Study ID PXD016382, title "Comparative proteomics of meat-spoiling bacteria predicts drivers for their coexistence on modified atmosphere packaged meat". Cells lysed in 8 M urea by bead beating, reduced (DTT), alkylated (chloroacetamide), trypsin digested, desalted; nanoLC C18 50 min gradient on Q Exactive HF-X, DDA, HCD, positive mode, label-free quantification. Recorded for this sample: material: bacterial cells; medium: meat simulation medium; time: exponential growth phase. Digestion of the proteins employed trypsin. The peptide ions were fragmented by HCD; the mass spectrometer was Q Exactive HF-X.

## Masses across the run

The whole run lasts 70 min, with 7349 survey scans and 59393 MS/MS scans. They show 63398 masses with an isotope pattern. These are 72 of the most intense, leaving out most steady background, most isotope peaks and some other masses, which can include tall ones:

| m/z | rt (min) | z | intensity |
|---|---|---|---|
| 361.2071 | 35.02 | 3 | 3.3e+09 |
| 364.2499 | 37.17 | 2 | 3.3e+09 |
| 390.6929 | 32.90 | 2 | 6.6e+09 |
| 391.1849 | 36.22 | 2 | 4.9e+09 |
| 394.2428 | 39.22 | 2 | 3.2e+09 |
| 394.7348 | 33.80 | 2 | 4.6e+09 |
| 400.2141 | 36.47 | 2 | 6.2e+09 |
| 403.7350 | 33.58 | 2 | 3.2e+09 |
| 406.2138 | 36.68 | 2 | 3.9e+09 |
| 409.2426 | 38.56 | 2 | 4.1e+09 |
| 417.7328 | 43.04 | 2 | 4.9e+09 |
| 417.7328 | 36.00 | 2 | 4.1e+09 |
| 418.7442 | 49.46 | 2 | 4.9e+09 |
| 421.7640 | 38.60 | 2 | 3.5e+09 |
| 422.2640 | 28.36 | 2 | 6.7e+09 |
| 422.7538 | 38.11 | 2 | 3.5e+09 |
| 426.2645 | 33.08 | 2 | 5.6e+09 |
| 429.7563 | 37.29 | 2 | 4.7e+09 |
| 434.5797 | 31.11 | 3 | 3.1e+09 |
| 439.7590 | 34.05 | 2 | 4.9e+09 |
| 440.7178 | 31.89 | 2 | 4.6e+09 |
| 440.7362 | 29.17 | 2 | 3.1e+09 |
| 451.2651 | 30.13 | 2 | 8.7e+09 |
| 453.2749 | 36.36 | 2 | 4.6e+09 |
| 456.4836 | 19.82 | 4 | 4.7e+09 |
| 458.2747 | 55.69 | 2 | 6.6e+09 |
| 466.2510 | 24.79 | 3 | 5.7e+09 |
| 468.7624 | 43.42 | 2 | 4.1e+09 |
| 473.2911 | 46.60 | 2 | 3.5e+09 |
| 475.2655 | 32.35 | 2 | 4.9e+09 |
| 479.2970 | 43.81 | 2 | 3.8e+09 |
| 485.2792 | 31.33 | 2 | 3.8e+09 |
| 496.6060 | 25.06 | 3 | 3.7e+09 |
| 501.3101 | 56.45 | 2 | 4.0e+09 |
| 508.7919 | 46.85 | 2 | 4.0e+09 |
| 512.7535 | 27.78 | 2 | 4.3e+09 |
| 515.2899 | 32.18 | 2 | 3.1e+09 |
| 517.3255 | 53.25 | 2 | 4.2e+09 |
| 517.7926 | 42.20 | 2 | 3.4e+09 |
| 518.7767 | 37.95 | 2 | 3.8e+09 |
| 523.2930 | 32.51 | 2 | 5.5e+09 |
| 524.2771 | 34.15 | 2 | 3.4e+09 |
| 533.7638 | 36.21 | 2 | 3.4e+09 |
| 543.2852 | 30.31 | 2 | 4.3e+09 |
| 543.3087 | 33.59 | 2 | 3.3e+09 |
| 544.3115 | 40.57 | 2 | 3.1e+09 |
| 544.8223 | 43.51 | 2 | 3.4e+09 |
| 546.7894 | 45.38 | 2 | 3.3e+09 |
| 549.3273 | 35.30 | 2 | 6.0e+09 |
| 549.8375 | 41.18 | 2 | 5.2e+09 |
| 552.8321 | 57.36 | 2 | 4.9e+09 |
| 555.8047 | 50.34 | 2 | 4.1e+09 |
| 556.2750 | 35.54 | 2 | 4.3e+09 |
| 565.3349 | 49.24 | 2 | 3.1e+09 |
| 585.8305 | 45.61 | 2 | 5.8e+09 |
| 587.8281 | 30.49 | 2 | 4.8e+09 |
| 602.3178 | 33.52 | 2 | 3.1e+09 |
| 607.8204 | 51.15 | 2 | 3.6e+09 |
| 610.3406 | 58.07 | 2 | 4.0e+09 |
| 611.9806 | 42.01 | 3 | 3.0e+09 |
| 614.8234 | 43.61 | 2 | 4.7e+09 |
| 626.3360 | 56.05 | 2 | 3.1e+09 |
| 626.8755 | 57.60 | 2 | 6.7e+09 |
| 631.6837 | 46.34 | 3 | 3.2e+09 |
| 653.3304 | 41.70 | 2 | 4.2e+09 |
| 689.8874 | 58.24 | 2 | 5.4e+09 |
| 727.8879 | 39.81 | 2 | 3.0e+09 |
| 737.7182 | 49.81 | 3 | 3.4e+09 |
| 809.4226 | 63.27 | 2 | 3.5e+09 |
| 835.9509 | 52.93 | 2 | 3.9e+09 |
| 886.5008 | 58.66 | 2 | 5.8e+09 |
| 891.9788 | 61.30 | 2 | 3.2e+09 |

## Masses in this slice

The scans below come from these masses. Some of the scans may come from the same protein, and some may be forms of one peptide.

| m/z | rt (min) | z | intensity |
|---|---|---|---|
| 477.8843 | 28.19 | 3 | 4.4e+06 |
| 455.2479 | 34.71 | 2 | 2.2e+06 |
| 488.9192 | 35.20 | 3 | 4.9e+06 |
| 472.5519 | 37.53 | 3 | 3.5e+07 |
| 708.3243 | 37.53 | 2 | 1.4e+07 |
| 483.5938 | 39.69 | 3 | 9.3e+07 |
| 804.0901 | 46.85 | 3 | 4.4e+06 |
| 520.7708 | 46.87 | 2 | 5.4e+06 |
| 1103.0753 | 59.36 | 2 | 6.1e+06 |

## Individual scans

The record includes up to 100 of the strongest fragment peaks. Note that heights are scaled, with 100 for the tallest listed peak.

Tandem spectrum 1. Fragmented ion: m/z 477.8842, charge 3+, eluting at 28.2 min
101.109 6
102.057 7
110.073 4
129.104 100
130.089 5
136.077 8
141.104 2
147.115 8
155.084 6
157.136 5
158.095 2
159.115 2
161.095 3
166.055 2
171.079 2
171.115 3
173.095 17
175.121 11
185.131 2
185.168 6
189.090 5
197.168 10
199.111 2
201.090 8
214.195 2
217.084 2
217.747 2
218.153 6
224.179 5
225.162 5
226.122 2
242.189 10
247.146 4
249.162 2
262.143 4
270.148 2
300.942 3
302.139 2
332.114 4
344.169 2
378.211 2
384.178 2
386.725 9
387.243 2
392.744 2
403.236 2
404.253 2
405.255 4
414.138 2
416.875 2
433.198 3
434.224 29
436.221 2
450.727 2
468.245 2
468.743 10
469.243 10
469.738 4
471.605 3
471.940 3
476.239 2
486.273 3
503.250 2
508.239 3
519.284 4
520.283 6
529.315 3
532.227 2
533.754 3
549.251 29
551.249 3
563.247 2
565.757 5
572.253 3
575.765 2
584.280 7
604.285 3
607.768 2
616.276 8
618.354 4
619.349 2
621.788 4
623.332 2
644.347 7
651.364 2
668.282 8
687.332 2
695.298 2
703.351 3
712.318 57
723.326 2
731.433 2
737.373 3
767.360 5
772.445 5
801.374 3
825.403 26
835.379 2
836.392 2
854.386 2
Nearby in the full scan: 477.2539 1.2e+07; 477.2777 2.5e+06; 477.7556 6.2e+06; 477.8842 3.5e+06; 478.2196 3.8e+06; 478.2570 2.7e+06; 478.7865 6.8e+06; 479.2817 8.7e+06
Best candidate: AETDDVNHM[Oxidation]LDR 90%
From: Peptidyl-tRNA hydrolase (pth, A0ABM9V6J1)
Peak annotations: 102.06 = imm(E) | 110.07 = imm(H) | 158.10 = y(1)-NH3 | 173.10 = a(2) | 175.12 = y(1) | 201.09 = b(2) | 302.14 = b(3) | 344.17 = y(5)²⁺ | 403.24 = y(3) | 450.73 = y(7)²⁺ | 476.24 = y(8)-CH4SO²⁺ | 486.27 = y(4)-CH4SO | 508.24 = y(8)²⁺ | 533.75 = y(9)-CH4SO²⁺ | 563.25 = b(10)-NH3²⁺ | 565.76 = y(9)²⁺ | 584.28 = y(10)-CH4SO²⁺ | 607.77 = y(10)-NH3²⁺ | 616.28 = y(10)²⁺ | 623.33 = y(5)-CH4SO | 687.33 = y(5) | 737.37 = y(6)-CH4SO | 801.37 = y(6)

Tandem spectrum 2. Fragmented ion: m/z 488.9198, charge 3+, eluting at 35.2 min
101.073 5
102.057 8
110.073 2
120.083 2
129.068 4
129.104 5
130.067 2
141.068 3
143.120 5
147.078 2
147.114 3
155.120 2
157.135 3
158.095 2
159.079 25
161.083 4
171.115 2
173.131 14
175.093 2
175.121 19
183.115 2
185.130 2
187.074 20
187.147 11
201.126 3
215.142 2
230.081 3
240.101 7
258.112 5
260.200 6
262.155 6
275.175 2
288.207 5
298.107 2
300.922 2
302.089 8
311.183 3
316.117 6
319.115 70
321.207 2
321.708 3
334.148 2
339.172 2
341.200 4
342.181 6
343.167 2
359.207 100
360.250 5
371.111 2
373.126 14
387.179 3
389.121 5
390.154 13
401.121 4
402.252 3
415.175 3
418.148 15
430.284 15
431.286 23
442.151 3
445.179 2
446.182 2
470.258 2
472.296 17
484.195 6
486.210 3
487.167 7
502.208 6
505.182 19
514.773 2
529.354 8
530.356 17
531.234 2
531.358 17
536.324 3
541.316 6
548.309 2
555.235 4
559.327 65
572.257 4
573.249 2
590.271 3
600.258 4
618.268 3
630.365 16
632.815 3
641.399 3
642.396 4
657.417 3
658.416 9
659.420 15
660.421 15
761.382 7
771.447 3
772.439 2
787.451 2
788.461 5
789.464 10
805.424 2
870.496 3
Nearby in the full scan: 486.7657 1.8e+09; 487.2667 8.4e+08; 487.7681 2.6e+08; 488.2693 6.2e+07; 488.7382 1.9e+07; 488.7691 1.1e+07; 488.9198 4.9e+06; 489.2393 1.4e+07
Best candidate: SIM[Oxidation]AHTGSQTFLR 90%
From: Peptidyl-tRNA hydrolase (pth, A0ABM9V6J1)
Peak annotations: 101.07 = imm(Q) | 110.07 = imm(H) | 120.08 = imm(F) | 158.10 = y(1)-NH3 | 173.13 = a(2) | 175.12 = y(1) | 183.12 = b(2)-H2O | 201.13 = b(2) | 288.21 = y(2) | 514.77 = y(9)-H2O²⁺ | 536.32 = y(4) | 632.82 = y(11)²⁺

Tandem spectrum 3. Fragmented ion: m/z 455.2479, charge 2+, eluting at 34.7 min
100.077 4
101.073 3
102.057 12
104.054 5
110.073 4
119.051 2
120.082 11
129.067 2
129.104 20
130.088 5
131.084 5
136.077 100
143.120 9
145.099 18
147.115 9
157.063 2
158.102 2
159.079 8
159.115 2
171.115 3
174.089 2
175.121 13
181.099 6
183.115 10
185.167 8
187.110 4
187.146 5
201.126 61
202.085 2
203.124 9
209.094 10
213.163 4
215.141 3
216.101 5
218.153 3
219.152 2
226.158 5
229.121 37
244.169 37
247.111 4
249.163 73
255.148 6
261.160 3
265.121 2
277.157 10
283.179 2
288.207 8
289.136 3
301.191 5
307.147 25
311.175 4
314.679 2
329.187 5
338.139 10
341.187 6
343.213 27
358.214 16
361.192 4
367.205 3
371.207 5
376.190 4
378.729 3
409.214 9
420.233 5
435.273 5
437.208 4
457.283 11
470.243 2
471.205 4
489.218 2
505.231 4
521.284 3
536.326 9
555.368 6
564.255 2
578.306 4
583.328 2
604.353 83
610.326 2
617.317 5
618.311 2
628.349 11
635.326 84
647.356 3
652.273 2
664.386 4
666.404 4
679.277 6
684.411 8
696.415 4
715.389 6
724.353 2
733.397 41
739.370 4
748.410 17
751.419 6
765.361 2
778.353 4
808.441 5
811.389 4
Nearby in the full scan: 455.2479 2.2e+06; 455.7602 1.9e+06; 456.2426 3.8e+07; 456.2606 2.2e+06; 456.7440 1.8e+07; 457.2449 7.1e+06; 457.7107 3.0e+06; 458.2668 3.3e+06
Relative to scan 2, this peptide measures about 555.26 Da lighter. Shared peaks include scan 2's y(1), y(2) and y(4).
Best candidate: TGSQTFLR 90%
From: Peptidyl-tRNA hydrolase (pth, A0ABM9V6J1)
Peak annotations: 101.07 = imm(Q) | 120.08 = imm(F) | 131.08 = a(2) | 159.08 = b(2) | 175.12 = y(1) | 288.21 = y(2) | 367.21 = y(6)-H2O²⁺ | 435.27 = y(3) | 536.33 = y(4) | 647.36 = y(5)-NH3 | 664.39 = y(5) | 751.42 = y(6) | 808.44 = y(7)

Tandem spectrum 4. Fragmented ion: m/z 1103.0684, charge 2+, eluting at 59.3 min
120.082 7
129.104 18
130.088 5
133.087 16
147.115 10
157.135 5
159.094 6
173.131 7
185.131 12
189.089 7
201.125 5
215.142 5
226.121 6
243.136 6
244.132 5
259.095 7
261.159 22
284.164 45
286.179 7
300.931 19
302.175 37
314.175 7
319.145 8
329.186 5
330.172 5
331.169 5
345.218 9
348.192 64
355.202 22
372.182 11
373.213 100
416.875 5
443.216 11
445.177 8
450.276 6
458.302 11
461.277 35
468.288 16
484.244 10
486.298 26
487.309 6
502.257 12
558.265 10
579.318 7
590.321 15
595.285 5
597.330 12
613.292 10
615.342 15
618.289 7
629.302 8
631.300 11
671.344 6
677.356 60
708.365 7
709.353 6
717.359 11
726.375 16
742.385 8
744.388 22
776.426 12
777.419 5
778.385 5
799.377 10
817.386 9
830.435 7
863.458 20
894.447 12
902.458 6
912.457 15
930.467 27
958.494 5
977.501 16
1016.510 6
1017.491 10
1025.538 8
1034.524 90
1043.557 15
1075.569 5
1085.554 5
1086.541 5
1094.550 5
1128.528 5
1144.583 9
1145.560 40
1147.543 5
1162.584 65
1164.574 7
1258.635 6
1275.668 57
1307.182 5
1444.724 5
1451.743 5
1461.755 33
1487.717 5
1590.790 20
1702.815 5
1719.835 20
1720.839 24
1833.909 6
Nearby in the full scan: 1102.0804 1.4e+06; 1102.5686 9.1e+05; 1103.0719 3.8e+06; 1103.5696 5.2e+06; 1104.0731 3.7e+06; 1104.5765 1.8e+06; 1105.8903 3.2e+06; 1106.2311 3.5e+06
Best candidate: STLAIEEWIQGNSVSELSNK 99%
From: Peptidyl-tRNA hydrolase (pth, A0ABM9V6J1)
Peak annotations: 129.10 = y(1)-H2O | 130.09 = y(1)-NH3 | 147.12 = y(1) | 157.14 = int LA-CO | 159.09 = imm(W) | 173.13 = int LS-CO | 185.13 = int LA | 189.09 = b(2) | 201.13 = int LS | 215.14 = int TL | 243.14 = int IE | 244.13 = y(2)-NH3 | 259.10 = int EE | 261.16 = y(2) | 284.16 = b(3)-H2O | 286.18 = int TLA | 302.18 = b(3) | 314.18 = int AIE | 330.17 = int SEL | 331.17 = y(3)-NH3 | 345.22 = a(4) | 348.19 = y(3) | 355.20 = b(4)-H2O | 372.18 = int IEE | 373.21 = b(4) | 443.22 = int AIEE | 445.18 = int EEW | 458.30 = a(5) | 461.28 = y(4) | 468.29 = b(5)-H2O | 486.30 = b(5) | 558.27 = int IEEW | 590.32 = y(5) | 597.33 = b(6)-H2O | 615.34 = b(6) | 677.36 = y(6) | 726.38 = b(7)-H2O | 744.39 = b(7) | 776.43 = y(7) | 863.46 = y(8) | 912.46 = b(8)-H2O | 930.47 = b(8) | 977.50 = y(9) | 1016.51 = y(10)-H2O | 1017.49 = y(10)-NH3 | 1025.54 = b(9)-H2O | 1034.52 = y(10) | 1043.56 = b(9) | 1094.55 = p-NH3²⁺ | 1144.58 = y(11)-H2O | 1145.56 = y(11)-NH3 | 1162.58 = y(11) | 1258.64 = y(12)-NH3 | 1275.67 = y(12) | 1444.72 = y(13)-NH3 | 1461.76 = y(13) | 1590.79 = y(14) | 1702.82 = y(15)-NH3 | 1719.84 = y(15) | 1720.84 = y(15) 13C

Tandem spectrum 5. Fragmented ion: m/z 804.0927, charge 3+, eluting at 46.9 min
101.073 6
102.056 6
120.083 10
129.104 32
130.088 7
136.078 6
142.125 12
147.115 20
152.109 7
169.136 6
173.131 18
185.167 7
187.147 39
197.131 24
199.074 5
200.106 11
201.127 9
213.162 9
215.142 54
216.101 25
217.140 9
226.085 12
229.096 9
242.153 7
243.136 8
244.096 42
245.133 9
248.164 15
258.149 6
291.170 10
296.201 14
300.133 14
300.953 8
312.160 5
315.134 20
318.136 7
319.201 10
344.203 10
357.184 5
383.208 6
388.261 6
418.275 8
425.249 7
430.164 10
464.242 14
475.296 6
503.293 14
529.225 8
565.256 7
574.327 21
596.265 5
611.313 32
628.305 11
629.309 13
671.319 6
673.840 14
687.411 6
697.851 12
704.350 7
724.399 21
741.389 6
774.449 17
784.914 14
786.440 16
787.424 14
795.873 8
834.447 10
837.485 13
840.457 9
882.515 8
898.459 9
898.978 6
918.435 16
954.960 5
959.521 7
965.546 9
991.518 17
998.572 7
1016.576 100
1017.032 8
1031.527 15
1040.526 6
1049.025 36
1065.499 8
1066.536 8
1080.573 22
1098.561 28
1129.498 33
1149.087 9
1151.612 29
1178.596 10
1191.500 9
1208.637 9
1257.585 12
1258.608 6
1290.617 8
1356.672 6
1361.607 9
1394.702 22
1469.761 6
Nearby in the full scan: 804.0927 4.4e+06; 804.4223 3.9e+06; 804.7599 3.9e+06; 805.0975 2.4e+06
Best candidate: LTVDGEQVVLVKPTTYM[Oxidation]NDSGK 90%
From: Peptidyl-tRNA hydrolase (pth, A0ABM9V6J1)
Peak annotations: 101.07 = imm(Q) | 102.06 = imm(E) | 129.10 = y(1)-H2O | 130.09 = y(1)-NH3 | 136.08 = imm(Y) | 147.12 = y(1) | 187.15 = a(2) | 197.13 = b(2)-H2O | 215.14 = b(2) | 291.17 = y(3) | 296.20 = b(3)-H2O | 315.13 = int GEQ | 357.18 = int EQV | 430.16 = int DGEQ | 565.26 = y(10)²⁺ | 784.91 = y(14)²⁺ | 834.45 = y(15)²⁺ | 991.52 = y(18)²⁺ | 1017.03 = y(19)-CH4SO²⁺ | 1049.03 = y(19)²⁺ | 1065.50 = y(10)-CH4SO | 1098.56 = y(20)²⁺ | 1129.50 = y(10) | 1149.09 = y(21)²⁺ | 1257.59 = y(11) | 1356.67 = y(12) | 1469.76 = y(13)
Likely co-fragmented peptide: TSELFISNDQGELR (2+, m/z 804.91): 318.14 = b(3) | 918.44 = y(8) | 1031.53 = y(9) | 1178.60 = y(10)

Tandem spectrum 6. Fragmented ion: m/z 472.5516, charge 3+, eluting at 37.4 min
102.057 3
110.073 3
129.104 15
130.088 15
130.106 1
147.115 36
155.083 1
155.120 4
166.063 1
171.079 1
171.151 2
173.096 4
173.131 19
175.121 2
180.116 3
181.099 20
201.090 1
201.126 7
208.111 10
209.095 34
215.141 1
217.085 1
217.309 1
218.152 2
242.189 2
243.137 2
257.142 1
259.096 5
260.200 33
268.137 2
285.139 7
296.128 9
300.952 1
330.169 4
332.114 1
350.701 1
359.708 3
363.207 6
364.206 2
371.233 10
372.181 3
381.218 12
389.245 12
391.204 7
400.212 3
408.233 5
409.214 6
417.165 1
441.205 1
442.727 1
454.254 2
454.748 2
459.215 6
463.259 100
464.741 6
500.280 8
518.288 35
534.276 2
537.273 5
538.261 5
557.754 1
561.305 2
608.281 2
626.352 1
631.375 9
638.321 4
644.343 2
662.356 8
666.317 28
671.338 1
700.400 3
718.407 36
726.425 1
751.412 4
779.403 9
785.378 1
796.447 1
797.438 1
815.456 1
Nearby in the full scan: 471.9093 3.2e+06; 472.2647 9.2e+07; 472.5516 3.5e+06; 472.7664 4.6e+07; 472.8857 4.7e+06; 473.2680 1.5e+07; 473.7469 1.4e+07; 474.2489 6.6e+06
Relative to scan 1, this peptide measures about 16.00 Da lighter. Shared peaks include scan 1's b(2) and y(1). Moved by the same mass, divided by the ion's charge: scan 1's y(5) to 671.34, y(6) to 785.38, y(7)²⁺ to 442.73, y(9)²⁺ to 557.75, y(10)²⁺ to 608.28.
Best candidate: AETDDVNHMLDR 90%
From: Peptidyl-tRNA hydrolase (pth, A0ABM9V6J1)
Peak annotations: 102.06 = imm(E) | 110.07 = imm(H) | 173.10 = a(2) | 175.12 = y(1) | 201.09 = b(2) | 417.17 = b(4) | 442.73 = y(7)²⁺ | 534.28 = y(4) | 557.75 = y(9)²⁺ | 608.28 = y(10)²⁺ | 671.34 = y(5) | 785.38 = y(6)
Likely co-fragmented peptide: QPSLEEIK (2+, m/z 472.26): 147.12 = y(1) | 260.20 = y(2) | 389.25 = y(3) | 518.29 = y(4) | 631.38 = y(5) | 718.41 = y(6) | 815.46 = y(7)

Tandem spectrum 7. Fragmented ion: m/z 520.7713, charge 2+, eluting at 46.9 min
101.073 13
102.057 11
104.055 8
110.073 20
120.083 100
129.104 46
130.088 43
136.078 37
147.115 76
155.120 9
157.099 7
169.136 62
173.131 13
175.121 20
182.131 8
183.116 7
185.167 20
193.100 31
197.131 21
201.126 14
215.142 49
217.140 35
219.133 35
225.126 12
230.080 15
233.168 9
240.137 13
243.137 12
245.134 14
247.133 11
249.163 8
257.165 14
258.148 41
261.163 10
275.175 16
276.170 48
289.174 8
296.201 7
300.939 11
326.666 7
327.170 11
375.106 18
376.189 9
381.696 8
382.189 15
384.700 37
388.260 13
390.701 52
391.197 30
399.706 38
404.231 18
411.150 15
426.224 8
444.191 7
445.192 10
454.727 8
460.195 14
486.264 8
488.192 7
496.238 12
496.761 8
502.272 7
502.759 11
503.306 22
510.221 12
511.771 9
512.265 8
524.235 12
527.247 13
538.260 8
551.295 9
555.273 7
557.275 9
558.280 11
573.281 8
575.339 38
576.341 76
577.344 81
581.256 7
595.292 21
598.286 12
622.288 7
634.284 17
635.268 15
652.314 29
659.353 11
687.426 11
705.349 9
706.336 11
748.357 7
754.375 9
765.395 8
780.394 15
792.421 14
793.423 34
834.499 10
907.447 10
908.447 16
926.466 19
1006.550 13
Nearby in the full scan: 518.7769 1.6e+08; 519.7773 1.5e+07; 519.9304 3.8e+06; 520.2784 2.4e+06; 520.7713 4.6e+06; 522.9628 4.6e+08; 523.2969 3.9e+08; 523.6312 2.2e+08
Best candidate: not identified

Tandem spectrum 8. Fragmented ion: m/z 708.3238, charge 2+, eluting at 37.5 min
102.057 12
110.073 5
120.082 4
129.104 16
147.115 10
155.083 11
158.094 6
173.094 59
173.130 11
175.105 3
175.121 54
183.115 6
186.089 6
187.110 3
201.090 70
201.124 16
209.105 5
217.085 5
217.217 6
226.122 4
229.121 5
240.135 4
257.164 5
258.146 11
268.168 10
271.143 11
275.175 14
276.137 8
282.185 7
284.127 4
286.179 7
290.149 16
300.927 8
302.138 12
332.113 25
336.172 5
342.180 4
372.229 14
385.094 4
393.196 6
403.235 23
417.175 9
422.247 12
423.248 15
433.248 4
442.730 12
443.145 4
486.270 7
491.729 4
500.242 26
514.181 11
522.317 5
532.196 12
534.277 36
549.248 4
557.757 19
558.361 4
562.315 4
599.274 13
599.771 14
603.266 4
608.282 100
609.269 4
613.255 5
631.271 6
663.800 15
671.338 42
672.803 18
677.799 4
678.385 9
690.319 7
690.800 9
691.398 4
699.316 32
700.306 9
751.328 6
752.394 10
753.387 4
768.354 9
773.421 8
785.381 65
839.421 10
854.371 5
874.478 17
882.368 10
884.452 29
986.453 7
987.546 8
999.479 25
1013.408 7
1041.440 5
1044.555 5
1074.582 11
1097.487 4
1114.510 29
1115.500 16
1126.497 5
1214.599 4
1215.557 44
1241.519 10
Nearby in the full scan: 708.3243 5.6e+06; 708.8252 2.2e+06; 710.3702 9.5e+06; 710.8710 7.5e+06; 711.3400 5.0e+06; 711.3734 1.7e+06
The same neutral mass as scan 6, in a different charge state and at about the same time. Recurring here: that scan's b(2), y(1), y(4), y(5), y(6), y(7)²⁺, y(9)²⁺ and y(10)²⁺.
Best candidate: AETDDVNHMLDR 99%
From: Peptidyl-tRNA hydrolase (pth, A0ABM9V6J1)
Peak annotations: 102.06 = imm(E) | 110.07 = imm(H) | 158.09 = y(1)-NH3 | 173.09 = a(2) | 175.12 = y(1) | 201.09 = b(2) | 201.12 = int LD-CO | 217.09 = int TD | 229.12 = int LD | 284.13 = b(3)-H2O | 290.15 = y(2) | 302.14 = b(3) | 332.11 = int TDD | 393.20 = y(6)²⁺ | 403.24 = y(3) | 442.73 = y(7)²⁺ | 491.73 = y(8)-NH3²⁺ | 500.24 = y(8)²⁺ | 514.18 = b(5)-H2O | 532.20 = b(5) | 534.28 = y(4) | 549.25 = y(9)-NH3²⁺ | 557.76 = y(9)²⁺ | 599.27 = y(10)-H2O²⁺ | 599.77 = y(10)-NH3²⁺ | 603.27 = a(6) | 608.28 = y(10)²⁺ | 613.26 = b(6)-H2O | 631.27 = b(6) | 663.80 = y(11)-H2O²⁺ | 671.34 = y(5) | 672.80 = y(11)²⁺ | 699.32 = p-H2O²⁺ | 768.35 = y(6)-NH3 | 785.38 = y(6) | 854.37 = a(8) | 882.37 = b(8) | 884.45 = y(7) | 999.48 = y(8) | 1013.41 = b(9) | 1097.49 = y(9)-NH3 | 1114.51 = y(9) | 1126.50 = b(10) | 1215.56 = y(10) | 1241.52 = b(11)

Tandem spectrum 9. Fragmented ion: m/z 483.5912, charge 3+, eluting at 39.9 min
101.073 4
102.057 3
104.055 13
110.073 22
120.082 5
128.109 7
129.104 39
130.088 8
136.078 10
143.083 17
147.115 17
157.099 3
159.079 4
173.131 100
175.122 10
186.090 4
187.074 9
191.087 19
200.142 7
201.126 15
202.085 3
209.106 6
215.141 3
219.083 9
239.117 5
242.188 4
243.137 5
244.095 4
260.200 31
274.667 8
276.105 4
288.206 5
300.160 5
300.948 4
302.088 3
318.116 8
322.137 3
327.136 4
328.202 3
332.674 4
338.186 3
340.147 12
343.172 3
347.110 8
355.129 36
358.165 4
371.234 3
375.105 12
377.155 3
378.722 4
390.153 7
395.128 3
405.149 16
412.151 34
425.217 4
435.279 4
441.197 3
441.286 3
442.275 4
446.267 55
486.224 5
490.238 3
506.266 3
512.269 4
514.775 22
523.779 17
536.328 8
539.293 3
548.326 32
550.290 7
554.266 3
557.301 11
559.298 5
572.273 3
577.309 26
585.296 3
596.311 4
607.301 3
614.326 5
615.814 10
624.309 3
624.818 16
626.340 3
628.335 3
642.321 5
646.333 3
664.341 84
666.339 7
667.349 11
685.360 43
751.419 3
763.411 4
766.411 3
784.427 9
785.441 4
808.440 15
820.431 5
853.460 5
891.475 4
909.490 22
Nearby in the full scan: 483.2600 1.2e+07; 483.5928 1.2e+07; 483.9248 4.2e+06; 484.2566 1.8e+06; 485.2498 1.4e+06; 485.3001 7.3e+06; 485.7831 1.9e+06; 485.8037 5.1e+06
Relative to scan 2, the neutral mass is about 15.99 Da lighter. Recurring here: that scan's b(2), y(1), y(2) and y(4). Moved by the same mass, divided by the ion's charge: scan 2's y(11)²⁺ to 624.82.
Best candidate: SIMAHTGSQTFLR 90%
From: Peptidyl-tRNA hydrolase (pth, A0ABM9V6J1)
Peak annotations: 101.07 = imm(Q) | 104.06 = imm(M) | 110.07 = imm(H) | 120.08 = imm(F) | 173.13 = a(2) | 175.12 = y(1) | 201.13 = b(2) | 288.21 = y(2) | 340.15 = int MAH | 435.28 = y(3) | 441.20 = int MAHT | 514.78 = y(9)-H2O²⁺ | 523.78 = y(9)²⁺ | 536.33 = y(4) | 550.29 = y(10)-H2O²⁺ | 559.30 = y(10)²⁺ | 572.27 = b(11)-H2O²⁺ | 615.81 = y(11)-H2O²⁺ | 624.82 = y(11)²⁺ | 751.42 = y(6) | 808.44 = y(7) | 891.48 = y(8)-H2O | 909.49 = y(8)

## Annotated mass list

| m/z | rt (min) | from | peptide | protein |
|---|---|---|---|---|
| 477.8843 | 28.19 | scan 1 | AETDDVNHM[Oxidation]LDR | pth |
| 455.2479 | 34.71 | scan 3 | TGSQTFLR | pth |
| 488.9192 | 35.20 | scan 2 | SIM[Oxidation]AHTGSQTFLR | pth |
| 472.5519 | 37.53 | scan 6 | AETDDVNHMLDR | pth |
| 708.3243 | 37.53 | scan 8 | AETDDVNHMLDR | pth |
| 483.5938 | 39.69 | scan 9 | SIMAHTGSQTFLR | pth |
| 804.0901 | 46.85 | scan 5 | LTVDGEQVVLVKPTTYM[Oxidation]NDSGK | pth |
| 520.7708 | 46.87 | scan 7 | unknown | - |
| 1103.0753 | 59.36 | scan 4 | STLAIEEWIQGNSVSELSNK | pth |

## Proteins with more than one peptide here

- Scans 1, 2, 3, 4, 5, 6, 8 and 9: 5 peptides of Peptidyl-tRNA hydrolase (pth, A0ABM9V6J1). These scans cover residues 49-70, 117-129 and 155-186 of its 189 residues.